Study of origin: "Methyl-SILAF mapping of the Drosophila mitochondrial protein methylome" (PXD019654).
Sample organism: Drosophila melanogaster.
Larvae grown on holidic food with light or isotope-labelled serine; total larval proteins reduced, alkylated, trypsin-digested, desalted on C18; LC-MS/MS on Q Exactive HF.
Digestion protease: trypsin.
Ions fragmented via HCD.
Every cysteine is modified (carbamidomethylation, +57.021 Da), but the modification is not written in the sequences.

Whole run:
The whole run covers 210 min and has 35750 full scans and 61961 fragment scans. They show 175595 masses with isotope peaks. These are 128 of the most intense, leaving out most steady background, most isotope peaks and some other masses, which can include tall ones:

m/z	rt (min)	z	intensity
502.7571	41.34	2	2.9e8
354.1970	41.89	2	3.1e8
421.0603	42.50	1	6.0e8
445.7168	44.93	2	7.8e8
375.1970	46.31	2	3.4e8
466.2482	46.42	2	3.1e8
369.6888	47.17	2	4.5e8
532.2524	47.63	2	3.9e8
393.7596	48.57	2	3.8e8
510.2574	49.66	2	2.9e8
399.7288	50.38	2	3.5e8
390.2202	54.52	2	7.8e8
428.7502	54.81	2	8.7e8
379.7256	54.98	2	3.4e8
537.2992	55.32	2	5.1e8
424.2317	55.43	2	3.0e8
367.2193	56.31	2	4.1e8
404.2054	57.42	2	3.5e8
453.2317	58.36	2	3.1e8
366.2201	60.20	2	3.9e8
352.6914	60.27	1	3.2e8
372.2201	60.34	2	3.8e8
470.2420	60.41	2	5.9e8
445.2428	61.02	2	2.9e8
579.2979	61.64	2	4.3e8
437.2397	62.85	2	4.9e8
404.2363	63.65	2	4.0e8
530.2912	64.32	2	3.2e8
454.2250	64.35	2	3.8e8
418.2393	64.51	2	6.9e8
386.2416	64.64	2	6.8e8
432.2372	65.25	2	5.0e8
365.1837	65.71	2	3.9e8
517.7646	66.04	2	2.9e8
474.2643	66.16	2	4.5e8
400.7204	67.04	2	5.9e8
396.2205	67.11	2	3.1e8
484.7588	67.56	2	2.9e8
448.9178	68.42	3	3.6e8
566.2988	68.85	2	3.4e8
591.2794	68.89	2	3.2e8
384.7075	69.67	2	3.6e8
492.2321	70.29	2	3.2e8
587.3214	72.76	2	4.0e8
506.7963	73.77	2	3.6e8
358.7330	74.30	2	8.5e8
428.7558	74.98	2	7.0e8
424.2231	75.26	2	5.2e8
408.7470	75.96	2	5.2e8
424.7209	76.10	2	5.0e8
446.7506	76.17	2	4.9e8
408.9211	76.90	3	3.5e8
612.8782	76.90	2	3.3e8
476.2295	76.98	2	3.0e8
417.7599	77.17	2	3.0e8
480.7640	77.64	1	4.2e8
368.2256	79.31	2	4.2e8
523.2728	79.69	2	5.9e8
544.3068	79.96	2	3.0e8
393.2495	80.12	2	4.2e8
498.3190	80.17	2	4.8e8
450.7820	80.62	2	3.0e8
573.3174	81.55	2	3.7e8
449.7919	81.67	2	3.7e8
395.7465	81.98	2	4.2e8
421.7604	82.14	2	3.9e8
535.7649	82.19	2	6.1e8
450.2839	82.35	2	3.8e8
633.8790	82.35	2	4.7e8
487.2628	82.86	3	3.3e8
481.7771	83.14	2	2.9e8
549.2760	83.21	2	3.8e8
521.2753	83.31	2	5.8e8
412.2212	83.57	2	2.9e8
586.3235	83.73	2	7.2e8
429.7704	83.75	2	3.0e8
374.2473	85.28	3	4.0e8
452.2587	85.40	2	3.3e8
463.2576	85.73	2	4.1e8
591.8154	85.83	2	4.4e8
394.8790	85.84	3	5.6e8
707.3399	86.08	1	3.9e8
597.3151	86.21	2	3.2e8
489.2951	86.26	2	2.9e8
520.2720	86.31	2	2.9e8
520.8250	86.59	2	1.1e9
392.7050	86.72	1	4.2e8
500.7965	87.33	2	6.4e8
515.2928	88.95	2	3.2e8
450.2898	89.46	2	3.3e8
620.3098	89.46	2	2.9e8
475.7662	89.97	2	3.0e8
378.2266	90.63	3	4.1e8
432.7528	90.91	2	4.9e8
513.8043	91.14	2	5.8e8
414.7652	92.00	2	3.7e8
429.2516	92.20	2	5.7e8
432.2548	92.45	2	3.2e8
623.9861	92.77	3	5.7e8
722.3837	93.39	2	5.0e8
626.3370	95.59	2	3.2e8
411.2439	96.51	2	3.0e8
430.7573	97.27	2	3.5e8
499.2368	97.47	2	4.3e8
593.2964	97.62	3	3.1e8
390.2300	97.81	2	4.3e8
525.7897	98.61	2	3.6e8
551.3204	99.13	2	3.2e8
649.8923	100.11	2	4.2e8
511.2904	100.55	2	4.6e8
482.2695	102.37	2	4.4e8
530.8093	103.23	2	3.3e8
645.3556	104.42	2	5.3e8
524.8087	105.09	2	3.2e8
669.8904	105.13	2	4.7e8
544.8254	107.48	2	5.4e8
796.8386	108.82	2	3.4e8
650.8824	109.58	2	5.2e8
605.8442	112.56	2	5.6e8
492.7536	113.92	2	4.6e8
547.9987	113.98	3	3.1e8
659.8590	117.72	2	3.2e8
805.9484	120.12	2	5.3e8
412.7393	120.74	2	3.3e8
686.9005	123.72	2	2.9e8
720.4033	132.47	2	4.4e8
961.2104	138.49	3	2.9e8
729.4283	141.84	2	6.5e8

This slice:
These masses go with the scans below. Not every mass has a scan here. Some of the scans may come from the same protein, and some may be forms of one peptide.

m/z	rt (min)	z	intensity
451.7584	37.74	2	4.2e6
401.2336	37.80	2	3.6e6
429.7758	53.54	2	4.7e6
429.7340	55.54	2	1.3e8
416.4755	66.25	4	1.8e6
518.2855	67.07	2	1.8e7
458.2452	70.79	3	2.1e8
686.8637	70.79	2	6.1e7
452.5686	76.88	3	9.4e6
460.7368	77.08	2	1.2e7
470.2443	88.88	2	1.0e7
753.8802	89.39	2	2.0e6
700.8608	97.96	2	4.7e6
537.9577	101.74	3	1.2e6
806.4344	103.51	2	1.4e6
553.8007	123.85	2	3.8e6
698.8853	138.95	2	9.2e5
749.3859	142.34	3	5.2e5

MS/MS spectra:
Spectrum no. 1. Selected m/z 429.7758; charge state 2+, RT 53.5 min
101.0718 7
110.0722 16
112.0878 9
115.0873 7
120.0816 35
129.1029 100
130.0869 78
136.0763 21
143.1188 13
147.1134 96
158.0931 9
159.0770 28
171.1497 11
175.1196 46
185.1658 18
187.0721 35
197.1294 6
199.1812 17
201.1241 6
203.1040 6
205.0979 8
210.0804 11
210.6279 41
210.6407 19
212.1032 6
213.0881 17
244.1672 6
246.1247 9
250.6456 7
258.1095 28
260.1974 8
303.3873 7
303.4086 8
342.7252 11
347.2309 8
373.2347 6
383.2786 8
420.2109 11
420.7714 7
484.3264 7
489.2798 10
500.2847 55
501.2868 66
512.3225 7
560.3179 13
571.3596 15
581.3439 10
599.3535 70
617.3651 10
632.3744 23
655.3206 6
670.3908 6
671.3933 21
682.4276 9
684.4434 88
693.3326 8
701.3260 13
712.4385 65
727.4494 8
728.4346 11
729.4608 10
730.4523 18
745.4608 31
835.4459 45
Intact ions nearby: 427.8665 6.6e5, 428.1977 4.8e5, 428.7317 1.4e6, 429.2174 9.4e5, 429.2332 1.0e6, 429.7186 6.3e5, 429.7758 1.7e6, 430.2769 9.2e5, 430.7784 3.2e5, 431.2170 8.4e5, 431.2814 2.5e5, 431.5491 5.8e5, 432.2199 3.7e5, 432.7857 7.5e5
Match: ILRESLK [98%]
Source protein: Protein stunted (sun, Q9VXN2) (or a close relative)
Assigned peaks:
imm(R-NH3): 112.0878
y1-H2O: 129.1029
y1-NH3: 130.0869
y1: 147.1134
a2: 199.1812
y2: 260.1974
y3: 347.2309
y6++: 373.2347
b3: 383.2786
parent-H2O++: 420.7714
a4: 484.3264
b4: 512.3225
a5: 571.3596
b5-H2O: 581.3439
b5: 599.3535
y5: 632.3744
a6: 684.4434
b6: 712.4385
y6-H2O: 727.4494
y6-NH3: 728.4346
y6: 745.4608

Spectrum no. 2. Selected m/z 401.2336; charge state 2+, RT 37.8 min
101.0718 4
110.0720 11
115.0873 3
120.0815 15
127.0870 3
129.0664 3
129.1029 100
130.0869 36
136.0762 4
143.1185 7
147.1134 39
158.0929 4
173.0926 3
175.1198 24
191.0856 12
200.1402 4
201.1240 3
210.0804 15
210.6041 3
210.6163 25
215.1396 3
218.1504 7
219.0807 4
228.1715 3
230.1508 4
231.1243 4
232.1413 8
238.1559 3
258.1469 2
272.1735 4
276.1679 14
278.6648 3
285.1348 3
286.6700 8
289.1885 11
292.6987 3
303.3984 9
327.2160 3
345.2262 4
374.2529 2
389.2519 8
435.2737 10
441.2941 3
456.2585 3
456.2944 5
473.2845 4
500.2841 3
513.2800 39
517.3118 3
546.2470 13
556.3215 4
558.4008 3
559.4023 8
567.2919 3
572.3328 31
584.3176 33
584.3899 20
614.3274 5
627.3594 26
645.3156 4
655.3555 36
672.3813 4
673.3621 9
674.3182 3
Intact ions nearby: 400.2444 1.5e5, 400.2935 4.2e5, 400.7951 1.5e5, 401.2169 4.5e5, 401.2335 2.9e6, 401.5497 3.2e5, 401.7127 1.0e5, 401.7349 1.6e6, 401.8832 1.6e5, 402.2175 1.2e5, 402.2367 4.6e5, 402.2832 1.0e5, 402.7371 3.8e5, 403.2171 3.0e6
Match: GLRADAAK [95%]
Source protein: Protein stunted (sun, Q9VXN2)
Assigned peaks:
y1-H2O: 129.1029
y1-NH3: 130.0869
a2: 143.1185
y1: 147.1134
y2-H2O: 200.1402
y2-NH3: 201.1240
y2: 218.1504
y3: 289.1885
b3: 327.2160
internal LRAD: 456.2585
b5: 513.2800
a6: 556.3215
b6-NH3: 567.2919
b6: 584.3176
y6-NH3: 614.3274
a7: 627.3594
b7: 655.3555

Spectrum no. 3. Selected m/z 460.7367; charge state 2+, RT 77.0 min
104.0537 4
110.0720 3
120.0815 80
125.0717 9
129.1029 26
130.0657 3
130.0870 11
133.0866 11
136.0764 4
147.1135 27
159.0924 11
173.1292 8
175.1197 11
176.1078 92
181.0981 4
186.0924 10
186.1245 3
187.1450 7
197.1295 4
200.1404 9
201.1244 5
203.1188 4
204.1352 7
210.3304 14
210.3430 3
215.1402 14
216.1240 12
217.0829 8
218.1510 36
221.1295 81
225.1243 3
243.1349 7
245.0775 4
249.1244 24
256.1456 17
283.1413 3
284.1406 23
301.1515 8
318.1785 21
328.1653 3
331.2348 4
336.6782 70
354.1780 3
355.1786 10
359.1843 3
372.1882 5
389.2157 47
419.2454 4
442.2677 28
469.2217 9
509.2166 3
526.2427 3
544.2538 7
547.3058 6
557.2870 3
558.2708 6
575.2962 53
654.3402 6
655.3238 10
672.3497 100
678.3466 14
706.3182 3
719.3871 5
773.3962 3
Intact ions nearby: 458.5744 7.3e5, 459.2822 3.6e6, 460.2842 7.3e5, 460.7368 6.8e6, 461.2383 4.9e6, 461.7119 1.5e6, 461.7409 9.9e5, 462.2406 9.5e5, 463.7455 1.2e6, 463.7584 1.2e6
Match: FTPWANGK [99%]
Source protein: Protein stunted (sun, Q9VXN2)
Assigned peaks:
imm(F): 120.0815
y1-H2O: 129.1029
y1-NH3: 130.0870
y1: 147.1135
imm(W): 159.0924
y2-H2O: 186.1245
y2: 204.1352
a2: 221.1295
b2: 249.1244
internal PW-CO: 256.1456
internal PW: 284.1406
y3-NH3: 301.1515
y3: 318.1785
b3-H2O: 328.1653
y6++: 336.6782
internal PWA: 355.1786
y4-NH3: 372.1882
y4: 389.2157
internal PWAN: 469.2217
internal PWANG: 526.2427
y5-NH3: 558.2708
y5: 575.2962
y6-NH3: 655.3238
y6: 672.3497
y7: 773.3962

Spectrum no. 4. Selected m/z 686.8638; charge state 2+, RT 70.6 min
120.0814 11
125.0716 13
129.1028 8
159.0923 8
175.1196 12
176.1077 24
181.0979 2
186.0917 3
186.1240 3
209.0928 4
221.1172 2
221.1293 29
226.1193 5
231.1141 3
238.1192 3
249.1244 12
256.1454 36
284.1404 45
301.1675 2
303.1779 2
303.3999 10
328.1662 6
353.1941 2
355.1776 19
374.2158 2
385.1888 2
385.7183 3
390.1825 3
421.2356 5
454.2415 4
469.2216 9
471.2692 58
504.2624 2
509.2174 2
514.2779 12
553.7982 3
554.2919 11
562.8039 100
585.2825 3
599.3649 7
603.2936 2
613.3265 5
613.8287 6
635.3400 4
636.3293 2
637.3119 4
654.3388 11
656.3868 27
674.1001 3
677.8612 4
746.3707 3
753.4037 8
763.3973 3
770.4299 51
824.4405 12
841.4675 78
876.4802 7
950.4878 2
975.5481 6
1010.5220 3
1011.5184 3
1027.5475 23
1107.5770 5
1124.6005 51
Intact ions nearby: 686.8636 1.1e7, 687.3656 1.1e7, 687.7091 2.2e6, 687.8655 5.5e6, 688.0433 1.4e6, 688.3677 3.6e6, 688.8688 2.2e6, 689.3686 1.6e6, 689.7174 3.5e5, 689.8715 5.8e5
Against scan 3, this peptide measures about 452.25 Da heavier. The peaks in common include that scan's b2. Moved by the same mass: that scan's y1 to 599.3649 (y5 here), y2 to 656.3868 (y6 here), y3 to 770.4299 (y7 here), y4 to 841.4675 (y8 here), y5 to 1027.5475 (y9 here).
Match: FTPWANGKPAQR [99%]
Source protein: Protein stunted (sun, Q9VXN2)
Assigned peaks:
imm(F): 120.0814
imm(W): 159.0923
y1: 175.1196
internal GK: 186.1240
a2: 221.1293
b2-H2O: 231.1141
b2: 249.1244
internal PW-CO: 256.1454
internal PW: 284.1404
y2: 303.1779
b3-H2O: 328.1662
internal PWA: 355.1776
y3: 374.2158
internal TPW: 385.1888
y7++: 385.7183
y8++: 421.2356
y4-NH3: 454.2415
internal PWAN: 469.2216
y4: 471.2692
y9++: 514.2779
y10-NH3++: 554.2919
y10++: 562.8039
b5-H2O: 585.2825
y5: 599.3649
b5: 603.2936
y11++: 613.3265
y11++ 13C: 613.8287
internal PWANGK: 654.3388
y6: 656.3868
parent-H2O++: 677.8612
y7-NH3: 753.4037
y7: 770.4299
y8-NH3: 824.4405
y8: 841.4675
y9-NH3: 1010.5220
y9-NH3 13C: 1011.5184
y9: 1027.5475
y10-NH3: 1107.5770
y10: 1124.6005
Likely co-fragmented peptide: DKGTGKEQQIVIQSSGGLSK (3+), giving y7 635.3400, y8 763.3973, y9 876.4802, y10 975.5481

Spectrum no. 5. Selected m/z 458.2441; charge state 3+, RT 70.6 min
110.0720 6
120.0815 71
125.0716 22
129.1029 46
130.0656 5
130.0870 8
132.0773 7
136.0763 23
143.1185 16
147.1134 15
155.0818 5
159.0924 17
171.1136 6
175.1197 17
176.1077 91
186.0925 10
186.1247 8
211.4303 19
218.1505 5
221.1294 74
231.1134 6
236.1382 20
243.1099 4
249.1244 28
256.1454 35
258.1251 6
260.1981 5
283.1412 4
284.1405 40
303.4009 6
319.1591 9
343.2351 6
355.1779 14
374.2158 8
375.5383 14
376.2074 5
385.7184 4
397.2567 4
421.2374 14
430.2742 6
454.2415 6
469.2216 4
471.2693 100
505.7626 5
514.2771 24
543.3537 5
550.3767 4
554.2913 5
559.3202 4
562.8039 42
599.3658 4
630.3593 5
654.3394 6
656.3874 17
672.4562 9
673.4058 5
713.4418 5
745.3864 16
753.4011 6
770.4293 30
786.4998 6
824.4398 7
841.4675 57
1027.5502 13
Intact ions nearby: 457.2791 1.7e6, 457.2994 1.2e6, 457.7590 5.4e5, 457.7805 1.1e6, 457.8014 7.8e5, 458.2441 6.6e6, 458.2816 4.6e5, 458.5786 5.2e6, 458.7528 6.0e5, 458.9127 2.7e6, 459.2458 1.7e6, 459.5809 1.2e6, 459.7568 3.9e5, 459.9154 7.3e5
Same neutral mass as scan 4, in a different charge state and at about the same time. Shared peaks include that scan's y6, y7, y7++, y8, y8++, y9, y9++ and y10++.
Match: FTPWANGKPAQR [99%]
Source protein: Protein stunted (sun, Q9VXN2)
Assigned peaks:
imm(F): 120.0815
imm(W): 159.0924
y1: 175.1197
internal GK: 186.1247
a2: 221.1294
b2-H2O: 231.1134
y4++: 236.1382
internal ANG: 243.1099
b2: 249.1244
internal PW-CO: 256.1454
internal WA: 258.1251
internal PW: 284.1405
internal PWA: 355.1779
y3: 374.2158
y10+++: 375.5383
y7++: 385.7184
y8++: 421.2374
y4-NH3: 454.2415
internal PWAN: 469.2216
y4: 471.2693
y9-NH3++: 505.7626
y9++: 514.2771
y10-NH3++: 554.2913
y10++: 562.8039
y5: 599.3658
internal PWANGK: 654.3394
y6: 656.3874
y7-NH3: 753.4011
y7: 770.4293
y8-NH3: 824.4398
y8: 841.4675
y9: 1027.5502

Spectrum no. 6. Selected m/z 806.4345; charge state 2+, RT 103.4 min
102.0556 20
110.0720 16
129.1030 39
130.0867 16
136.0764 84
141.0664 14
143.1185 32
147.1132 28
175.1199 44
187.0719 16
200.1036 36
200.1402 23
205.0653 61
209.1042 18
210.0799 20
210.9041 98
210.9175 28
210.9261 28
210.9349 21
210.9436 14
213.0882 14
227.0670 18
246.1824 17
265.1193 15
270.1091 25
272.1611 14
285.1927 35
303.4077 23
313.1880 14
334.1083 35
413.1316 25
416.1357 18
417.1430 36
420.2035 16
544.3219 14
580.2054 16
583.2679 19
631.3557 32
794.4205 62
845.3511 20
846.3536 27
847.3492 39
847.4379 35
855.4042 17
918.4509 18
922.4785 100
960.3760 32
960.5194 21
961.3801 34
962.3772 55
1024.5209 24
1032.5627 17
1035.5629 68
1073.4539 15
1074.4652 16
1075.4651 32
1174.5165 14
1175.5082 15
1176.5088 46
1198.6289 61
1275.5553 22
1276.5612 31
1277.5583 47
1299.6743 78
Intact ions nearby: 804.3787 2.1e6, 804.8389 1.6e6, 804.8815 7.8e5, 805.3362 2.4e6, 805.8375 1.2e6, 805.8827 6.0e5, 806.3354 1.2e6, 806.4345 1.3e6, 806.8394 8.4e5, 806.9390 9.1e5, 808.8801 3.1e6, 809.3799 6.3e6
Match: AAGITYIQYSNIAAR [99%]
Source protein: Protein stunted (sun, Q9VXN2)
Assigned peaks:
imm(Y): 136.0764
y1: 175.1199
b3: 200.1036
internal GIT: 272.1611
a4: 285.1927
b4: 313.1880
y5: 544.3219
y6: 631.3557
y7: 794.4205
y8: 922.4785
y9: 1035.5629
y10: 1198.6289
y11: 1299.6743

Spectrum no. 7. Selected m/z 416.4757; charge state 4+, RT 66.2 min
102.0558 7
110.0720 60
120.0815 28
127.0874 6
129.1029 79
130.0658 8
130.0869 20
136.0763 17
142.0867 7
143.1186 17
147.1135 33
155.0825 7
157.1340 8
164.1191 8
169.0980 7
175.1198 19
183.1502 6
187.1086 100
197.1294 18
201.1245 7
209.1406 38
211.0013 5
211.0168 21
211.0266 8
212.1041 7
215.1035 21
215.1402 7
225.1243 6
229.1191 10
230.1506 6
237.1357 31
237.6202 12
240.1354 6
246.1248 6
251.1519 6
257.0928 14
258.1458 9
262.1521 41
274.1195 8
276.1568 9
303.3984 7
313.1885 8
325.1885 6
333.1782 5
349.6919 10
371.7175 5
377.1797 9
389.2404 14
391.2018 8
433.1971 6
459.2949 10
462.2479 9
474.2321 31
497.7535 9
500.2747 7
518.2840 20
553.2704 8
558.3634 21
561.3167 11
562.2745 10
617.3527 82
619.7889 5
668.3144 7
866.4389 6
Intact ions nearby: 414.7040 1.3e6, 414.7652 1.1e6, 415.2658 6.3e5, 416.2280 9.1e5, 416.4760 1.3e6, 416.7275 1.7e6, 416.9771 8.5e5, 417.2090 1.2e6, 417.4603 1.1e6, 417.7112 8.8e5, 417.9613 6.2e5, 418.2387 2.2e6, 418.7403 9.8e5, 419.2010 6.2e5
Match: HVPNLHVTYKPDSR [99%]
Source protein: L-threonine 3-dehydrogenase, mitochondrial (Tdh, Q9VPE8)
Assigned peaks:
imm(H): 110.0720
imm(Y): 136.0763
y1: 175.1198
a2: 209.1406
b2: 237.1357
y4++: 237.6202
y2: 262.1521
internal PNL: 325.1885
y11++++: 333.1782
b6++: 349.6919
y3: 377.1797
internal PNLH: 462.2479
y4: 474.2321
b5: 561.3167
y7: 866.4389

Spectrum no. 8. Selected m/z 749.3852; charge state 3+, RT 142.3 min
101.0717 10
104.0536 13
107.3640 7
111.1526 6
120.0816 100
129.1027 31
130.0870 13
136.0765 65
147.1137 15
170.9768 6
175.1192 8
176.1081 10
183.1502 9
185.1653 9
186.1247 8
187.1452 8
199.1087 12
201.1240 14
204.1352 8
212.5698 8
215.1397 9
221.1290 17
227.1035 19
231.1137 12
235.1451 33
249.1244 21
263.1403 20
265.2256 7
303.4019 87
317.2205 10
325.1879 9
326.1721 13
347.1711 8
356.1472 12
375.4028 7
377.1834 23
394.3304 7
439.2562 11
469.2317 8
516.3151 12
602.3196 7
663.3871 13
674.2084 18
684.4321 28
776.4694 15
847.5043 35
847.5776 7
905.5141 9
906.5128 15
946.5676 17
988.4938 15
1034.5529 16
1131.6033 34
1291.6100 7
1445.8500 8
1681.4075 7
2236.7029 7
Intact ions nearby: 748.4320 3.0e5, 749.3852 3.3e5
Match: VYNVTAMSFTPEELFAQLGK at M+1 [99%]
Source protein: L-threonine 3-dehydrogenase, mitochondrial (Tdh, Q9VPE8)
Assigned peaks:
imm(Q): 101.0717
imm(M): 104.0536
imm(F): 120.0816
y1-H2O: 129.1027
y1-NH3: 130.0870
imm(Y): 136.0765
y1: 147.1137
y2-H2O: 186.1247
internal TP: 199.1087
internal VT: 201.1240
y2: 204.1352
internal FT-CO: 221.1290
internal PE: 227.1035
internal FT-H2O: 231.1137
a2: 235.1451
internal FT: 249.1244
b2: 263.1403
y3: 317.2205
internal FAQ: 347.1711
internal PEE: 356.1472
b3: 377.1834
internal PEEL: 469.2317
y5: 516.3151
y6: 663.3871
y7: 776.4694
y8: 905.5141
y8 13C: 906.5128
y9: 1034.5529
y10: 1131.6033

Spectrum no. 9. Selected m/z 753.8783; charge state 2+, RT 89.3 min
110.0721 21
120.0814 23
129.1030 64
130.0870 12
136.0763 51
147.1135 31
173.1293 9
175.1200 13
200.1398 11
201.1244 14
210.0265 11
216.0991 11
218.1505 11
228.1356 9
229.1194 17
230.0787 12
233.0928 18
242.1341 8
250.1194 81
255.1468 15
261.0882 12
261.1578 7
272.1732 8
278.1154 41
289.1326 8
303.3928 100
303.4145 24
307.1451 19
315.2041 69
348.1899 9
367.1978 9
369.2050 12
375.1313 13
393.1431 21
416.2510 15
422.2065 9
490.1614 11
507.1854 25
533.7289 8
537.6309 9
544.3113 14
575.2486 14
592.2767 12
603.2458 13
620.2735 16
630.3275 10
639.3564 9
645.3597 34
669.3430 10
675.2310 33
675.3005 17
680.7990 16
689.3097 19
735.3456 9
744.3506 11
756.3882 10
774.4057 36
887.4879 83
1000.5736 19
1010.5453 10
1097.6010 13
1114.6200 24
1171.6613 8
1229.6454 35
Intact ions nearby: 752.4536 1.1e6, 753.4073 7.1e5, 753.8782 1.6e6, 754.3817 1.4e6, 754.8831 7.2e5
Match: NYDNILETGATPAK [99%]
Source protein: Glycine N-methyltransferase (Gnmt, Q9VG42)
Assigned peaks:
y1-H2O: 129.1030
y1-NH3: 130.0870
imm(Y): 136.0763
y1: 147.1135
y2-H2O: 200.1398
y2-NH3: 201.1244
y2: 218.1505
internal NI: 228.1356
internal DN: 230.0787
a2: 250.1194
b2-NH3: 261.0882
b2: 278.1154
y3: 315.2041
b3-H2O: 375.1313
b3: 393.1431
y4: 416.2510
b4-NH3: 490.1614
b4: 507.1854
y6: 544.3113
a5: 592.2767
b5-NH3: 603.2458
b5: 620.2735
y7: 645.3597
y8-H2O: 756.3882
y8: 774.4057
y9: 887.4879
y10: 1000.5736
y11: 1114.6200
y12: 1229.6454

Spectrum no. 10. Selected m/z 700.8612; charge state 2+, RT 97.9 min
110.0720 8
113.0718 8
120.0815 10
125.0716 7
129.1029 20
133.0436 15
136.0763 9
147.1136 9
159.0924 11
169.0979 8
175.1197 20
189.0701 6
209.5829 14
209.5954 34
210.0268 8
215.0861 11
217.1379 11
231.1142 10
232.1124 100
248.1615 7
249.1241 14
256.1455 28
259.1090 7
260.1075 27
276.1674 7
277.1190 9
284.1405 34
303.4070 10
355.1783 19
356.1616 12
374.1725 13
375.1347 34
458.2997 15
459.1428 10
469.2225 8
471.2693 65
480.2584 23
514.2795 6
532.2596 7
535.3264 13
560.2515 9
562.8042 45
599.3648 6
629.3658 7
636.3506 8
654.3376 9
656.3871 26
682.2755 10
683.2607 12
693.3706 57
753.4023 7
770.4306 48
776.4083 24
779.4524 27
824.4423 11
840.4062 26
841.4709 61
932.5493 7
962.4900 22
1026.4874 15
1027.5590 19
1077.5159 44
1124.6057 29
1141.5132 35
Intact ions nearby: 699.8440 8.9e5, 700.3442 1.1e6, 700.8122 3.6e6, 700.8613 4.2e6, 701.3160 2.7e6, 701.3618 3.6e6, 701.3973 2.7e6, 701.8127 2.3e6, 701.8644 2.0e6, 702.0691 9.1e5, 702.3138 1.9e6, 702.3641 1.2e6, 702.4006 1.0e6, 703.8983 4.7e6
Relative to scan 4, the neutral mass is about 27.99 Da heavier. The peaks in common include that scan's y4, y5, y6, y7, y8, y9++, y10 and y10++. Moved by the same mass: that scan's b2 to 277.1190.
Match: (+27.99)-FTPWANGKPAQR [85%]
Source protein: Protein stunted (sun, Q9VXN2)
Assigned peaks:
imm(F): 120.0815
imm(W): 159.0924
y1: 175.1197
a2: 249.1241
b2-H2O: 259.1090
b2: 277.1190
internal PWA: 355.1783
b3-H2O: 356.1616
b3: 374.1725
internal PWAN: 469.2225
y4: 471.2693
y9++: 514.2795
a4: 532.2596
b4: 560.2515
y10++: 562.8042
y5: 599.3648
internal PWANGK: 654.3376
y6: 656.3871
y7-NH3: 753.4023
y7: 770.4306
y8-NH3: 824.4423
y8: 841.4709
y10: 1124.6057

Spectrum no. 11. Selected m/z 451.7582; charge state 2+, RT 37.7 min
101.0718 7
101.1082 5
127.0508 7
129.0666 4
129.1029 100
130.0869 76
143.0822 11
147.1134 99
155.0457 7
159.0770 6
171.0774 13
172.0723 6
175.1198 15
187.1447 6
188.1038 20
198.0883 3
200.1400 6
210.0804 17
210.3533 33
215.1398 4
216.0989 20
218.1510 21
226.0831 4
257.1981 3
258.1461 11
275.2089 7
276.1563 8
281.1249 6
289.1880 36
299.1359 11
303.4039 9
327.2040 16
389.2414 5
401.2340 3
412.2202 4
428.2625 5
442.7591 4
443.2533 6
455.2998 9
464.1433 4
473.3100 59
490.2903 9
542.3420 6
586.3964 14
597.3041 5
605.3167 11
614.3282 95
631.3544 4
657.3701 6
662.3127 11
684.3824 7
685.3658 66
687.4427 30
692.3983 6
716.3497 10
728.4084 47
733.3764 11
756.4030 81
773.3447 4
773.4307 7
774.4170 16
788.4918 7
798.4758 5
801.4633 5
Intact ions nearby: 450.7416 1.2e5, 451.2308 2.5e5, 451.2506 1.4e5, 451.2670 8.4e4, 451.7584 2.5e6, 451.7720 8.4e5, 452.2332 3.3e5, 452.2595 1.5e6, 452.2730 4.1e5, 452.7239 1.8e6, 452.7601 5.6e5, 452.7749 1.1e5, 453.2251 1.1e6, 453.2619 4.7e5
Against scan 2, this peptide measures about 101.05 Da heavier. Shared peaks include scan 2's y1, y2 and y3. Shifted by that mass: that scan's b3 to 428.2625 (b4 here), b5 to 614.3282 (b6 here), b6 to 685.3658 (b7 here), b7 to 756.4030 (b8 here).
Match: TGLRADAAK [99%]
Source protein: Protein stunted (sun, Q9VXN2)
Assigned peaks:
imm(K): 101.1082
y1-H2O: 129.1029
y1-NH3: 130.0869
internal AA: 143.0822
y1: 147.1134
b2: 159.0770
y2-H2O: 200.1400
y2: 218.1510
y3: 289.1880
y8++: 401.2340
b4: 428.2625
b6-NH3: 597.3041
b6: 614.3282
y6: 631.3544
a7: 657.3701
b7: 685.3658
a8: 728.4084
b8: 756.4030
y8: 801.4633
Likely co-fragmented peptide: NTTIPTKK (2+), giving b2 216.0989, y2 275.2089, y4 473.3100, y5 586.3964, y6 687.4427, y7 788.4918

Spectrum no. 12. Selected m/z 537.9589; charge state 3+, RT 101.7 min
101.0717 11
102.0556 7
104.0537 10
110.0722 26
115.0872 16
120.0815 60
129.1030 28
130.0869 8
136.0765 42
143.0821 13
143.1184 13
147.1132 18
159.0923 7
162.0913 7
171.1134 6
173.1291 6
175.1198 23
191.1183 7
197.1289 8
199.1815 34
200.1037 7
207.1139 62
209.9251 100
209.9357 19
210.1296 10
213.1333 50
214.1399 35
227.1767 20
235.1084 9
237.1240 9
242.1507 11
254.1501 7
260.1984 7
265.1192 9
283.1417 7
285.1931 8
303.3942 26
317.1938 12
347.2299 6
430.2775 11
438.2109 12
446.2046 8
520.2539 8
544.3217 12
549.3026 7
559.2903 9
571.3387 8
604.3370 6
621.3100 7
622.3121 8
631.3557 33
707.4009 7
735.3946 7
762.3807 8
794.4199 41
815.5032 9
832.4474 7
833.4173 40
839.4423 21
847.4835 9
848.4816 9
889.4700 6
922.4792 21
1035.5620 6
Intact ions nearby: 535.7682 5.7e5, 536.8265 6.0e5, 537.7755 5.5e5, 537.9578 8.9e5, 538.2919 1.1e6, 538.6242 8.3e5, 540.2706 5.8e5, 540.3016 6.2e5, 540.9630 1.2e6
Same neutral mass as scan 6, in a different charge state, but 2 min earlier. Recurring here: scan 6's b3, y1, y5, y6, y7, y8 and y9.
Match: AAGITYIQYSNIAAR [99%]
Source protein: Protein stunted (sun, Q9VXN2)
Assigned peaks:
imm(Q): 101.0717
a2: 115.0872
imm(Y): 136.0765
b2: 143.0821
y1: 175.1198
b3: 200.1037
internal AGI: 242.1507
y3: 317.1938
y4: 430.2775
y5: 544.3217
b6-H2O: 559.2903
y6: 631.3557
y13++: 735.3946
y7: 794.4199
y8: 922.4792
y9: 1035.5620

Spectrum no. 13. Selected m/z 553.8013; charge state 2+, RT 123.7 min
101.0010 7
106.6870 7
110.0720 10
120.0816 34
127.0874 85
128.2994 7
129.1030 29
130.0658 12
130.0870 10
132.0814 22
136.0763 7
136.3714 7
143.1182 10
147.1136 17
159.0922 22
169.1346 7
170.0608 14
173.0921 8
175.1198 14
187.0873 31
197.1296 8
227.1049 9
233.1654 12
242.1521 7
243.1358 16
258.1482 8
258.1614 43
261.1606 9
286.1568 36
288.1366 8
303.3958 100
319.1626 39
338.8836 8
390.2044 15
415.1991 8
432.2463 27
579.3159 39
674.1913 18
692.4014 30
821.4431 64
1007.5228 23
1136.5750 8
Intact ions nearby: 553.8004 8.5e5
Match: VWEIFIGDK [99%]
Source protein: Glycine N-methyltransferase (Gnmt, Q9VG42)
Assigned peaks:
imm(F): 120.0816
y1-H2O: 129.1030
y1-NH3: 130.0870
y1: 147.1136
imm(W): 159.0922
internal IF-CO: 233.1654
internal EI: 243.1358
a2: 258.1614
internal IF: 261.1606
b2: 286.1568
y3: 319.1626
internal EIF: 390.2044
b3: 415.1991
y4: 432.2463
y5: 579.3159
y6: 692.4014
y7: 821.4431
y8: 1007.5228

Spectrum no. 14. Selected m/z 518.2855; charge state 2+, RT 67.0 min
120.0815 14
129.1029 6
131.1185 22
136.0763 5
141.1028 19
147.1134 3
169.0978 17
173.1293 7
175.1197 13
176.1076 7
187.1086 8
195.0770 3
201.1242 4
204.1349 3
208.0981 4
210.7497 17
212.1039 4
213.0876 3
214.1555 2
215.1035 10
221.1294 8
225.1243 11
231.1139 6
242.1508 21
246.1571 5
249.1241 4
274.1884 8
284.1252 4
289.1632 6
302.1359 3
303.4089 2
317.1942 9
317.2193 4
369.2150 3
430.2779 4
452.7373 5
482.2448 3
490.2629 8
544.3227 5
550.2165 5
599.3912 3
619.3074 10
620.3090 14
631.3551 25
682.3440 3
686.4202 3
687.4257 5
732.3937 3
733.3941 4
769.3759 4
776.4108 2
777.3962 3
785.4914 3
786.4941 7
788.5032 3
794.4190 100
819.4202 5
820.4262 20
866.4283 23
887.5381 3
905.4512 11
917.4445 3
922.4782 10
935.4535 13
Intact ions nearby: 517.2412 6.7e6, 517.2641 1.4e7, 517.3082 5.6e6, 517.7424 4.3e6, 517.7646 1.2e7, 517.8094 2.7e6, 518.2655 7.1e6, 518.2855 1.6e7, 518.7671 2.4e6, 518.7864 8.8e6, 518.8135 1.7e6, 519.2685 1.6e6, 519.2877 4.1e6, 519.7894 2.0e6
Compared with scan 6, the neutral mass is about 576.30 Da lighter. The peaks in common include scan 6's y1, y5, y6, y7 and y8.
Match: IQYSNIAAR [99%]
Source protein: Protein stunted (sun, Q9VXN2)
Assigned peaks:
imm(Y): 136.0763
y1: 175.1197
a2: 214.1555
b2-NH3: 225.1243
b2: 242.1508
y2: 246.1571
y3: 317.1942
y4: 430.2779
y8-H2O++: 452.7373
y5: 544.3227
y6: 631.3551
y7-H2O: 776.4108
y7-NH3: 777.3962
y7: 794.4190
y8-NH3: 905.4512
y8: 922.4782

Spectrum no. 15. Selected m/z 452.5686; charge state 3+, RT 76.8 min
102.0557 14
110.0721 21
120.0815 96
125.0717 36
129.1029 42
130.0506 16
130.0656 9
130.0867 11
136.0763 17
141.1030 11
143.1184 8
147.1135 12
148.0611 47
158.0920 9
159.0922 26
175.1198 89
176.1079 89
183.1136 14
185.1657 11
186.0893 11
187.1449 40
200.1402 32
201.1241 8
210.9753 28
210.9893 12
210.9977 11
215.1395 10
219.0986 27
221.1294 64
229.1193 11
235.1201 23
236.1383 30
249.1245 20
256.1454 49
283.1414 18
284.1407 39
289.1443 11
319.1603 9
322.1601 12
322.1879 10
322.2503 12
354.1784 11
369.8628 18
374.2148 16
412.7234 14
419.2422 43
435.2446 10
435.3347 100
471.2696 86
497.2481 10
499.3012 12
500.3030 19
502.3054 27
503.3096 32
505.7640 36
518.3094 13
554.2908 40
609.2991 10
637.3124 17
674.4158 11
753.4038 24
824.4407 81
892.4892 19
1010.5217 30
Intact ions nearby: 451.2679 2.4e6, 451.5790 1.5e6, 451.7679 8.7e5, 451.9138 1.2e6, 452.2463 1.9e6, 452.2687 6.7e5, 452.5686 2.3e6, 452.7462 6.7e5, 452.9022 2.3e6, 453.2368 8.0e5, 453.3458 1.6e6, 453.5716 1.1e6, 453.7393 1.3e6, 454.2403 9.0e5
Compared with scan 5, this peptide measures about 17.03 Da lighter. The peaks in common include scan 5's b2, y1, y3, y4 and y4++. Shifted by that mass, divided by the ion's charge: scan 5's y7 to 753.4038, y8 to 824.4407, y8++ to 412.7234, y9 to 1010.5217, y9++ to 505.7640.
Match: FTPWAN(-17.03)GKPAQR [70%]
Source protein: Protein stunted (sun, Q9VXN2), if the peptide is right
Assigned peaks:
imm(F): 120.0815
y1-NH3: 158.0920
imm(W): 159.0922
y1: 175.1198
a2: 221.1294
y4++: 236.1383
b2: 249.1245
internal N(-17.03)GK: 283.1414
internal AN(-17.03)GK: 354.1784
y10+++: 369.8628
y3: 374.2148
y8++: 412.7234
y4: 471.2696
y9-NH3++: 497.2481
y9++: 505.7640
y10++: 554.2908
internal PWAN(-17.03)GK: 637.3124
y7: 753.4038
y8: 824.4407
y9: 1010.5217

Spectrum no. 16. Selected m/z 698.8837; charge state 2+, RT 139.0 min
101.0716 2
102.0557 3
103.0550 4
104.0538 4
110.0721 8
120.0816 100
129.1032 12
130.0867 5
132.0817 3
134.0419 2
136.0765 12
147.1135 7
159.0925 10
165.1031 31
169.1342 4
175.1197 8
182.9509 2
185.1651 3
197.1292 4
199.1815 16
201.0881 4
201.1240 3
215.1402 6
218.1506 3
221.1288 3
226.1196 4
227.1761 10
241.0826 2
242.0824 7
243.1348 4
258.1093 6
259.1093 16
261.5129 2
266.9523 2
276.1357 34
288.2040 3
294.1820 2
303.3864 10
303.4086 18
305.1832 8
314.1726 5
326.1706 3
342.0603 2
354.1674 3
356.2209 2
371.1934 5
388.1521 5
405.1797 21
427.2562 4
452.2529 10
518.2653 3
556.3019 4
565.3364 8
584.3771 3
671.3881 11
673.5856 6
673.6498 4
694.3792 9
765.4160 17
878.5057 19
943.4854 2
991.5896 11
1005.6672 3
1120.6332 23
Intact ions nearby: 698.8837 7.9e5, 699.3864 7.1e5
Match: FQEILAEIFSAK at M+1 [99%]
Source protein: Glycine N-methyltransferase (Gnmt, Q9VG42)
Assigned peaks:
imm(Q): 101.0716
imm(E): 102.0557
imm(F): 120.0816
y1-H2O: 129.1032
y1-NH3: 130.0867
y1: 147.1135
internal IL-CO: 199.1815
internal AE: 201.0881
y2-NH3: 201.1240
internal EI-CO: 215.1402
y2: 218.1506
internal IL: 227.1761
internal EI: 243.1348
internal QE: 258.1093
b2-NH3: 259.1093
b2: 276.1357
y3: 305.1832
internal LAE: 314.1726
internal EIL: 356.2209
internal QEI: 371.1934
b3-NH3: 388.1521
b3: 405.1797
internal EILA: 427.2562
y4: 452.2529
b4: 518.2653
y5: 565.3364
y6: 694.3792
y7: 765.4160
y8: 878.5057
y9: 991.5896
y10: 1120.6332

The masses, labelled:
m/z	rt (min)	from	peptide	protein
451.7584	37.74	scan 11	TGLRADAAK	sun
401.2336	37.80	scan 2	GLRADAAK	sun
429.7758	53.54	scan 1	ILRESLK	sun (or a close relative)
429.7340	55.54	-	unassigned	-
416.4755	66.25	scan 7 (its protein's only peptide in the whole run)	HVPNLHVTYKPDSR	Tdh (rests on one peptide)
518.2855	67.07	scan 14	IQYSNIAAR	sun
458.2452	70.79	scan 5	FTPWANGKPAQR	sun
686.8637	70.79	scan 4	FTPWANGKPAQR	sun
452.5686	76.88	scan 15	FTPWAN(-17.03)GKPAQR (uncertain)	sun, if the peptide is right
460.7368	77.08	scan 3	FTPWANGK	sun
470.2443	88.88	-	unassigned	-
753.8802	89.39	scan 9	NYDNILETGATPAK	Gnmt
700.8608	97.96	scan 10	(+27.99)-FTPWANGKPAQR	sun
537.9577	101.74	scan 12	AAGITYIQYSNIAAR	sun
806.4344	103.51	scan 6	AAGITYIQYSNIAAR	sun
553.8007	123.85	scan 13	VWEIFIGDK	Gnmt
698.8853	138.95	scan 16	FQEILAEIFSAK at M+1	Gnmt
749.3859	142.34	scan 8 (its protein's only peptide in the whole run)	VYNVTAMSFTPEELFAQLGK at M+1	Tdh (rests on one peptide)

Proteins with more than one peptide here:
- Scans 1, 2, 3, 4, 5, 6, 10, 11, 12 and 14: 7 peptides of Protein stunted (sun, Q9VXN2). These scans cover residues 6-36 and 44-55 of its 61 residues. 1 of the peptides could also come from a close relative. Scan 15 may belong here too.
- Scans 7 and 8: 2 peptides of L-threonine 3-dehydrogenase, mitochondrial (Tdh, Q9VPE8). These scans cover residues 279-312 of its 367 residues.
- Scans 9, 13 and 16: 3 peptides of Glycine N-methyltransferase (Gnmt, Q9VG42). These scans cover residues 33-41, 182-195 and 248-259 of its 289 residues.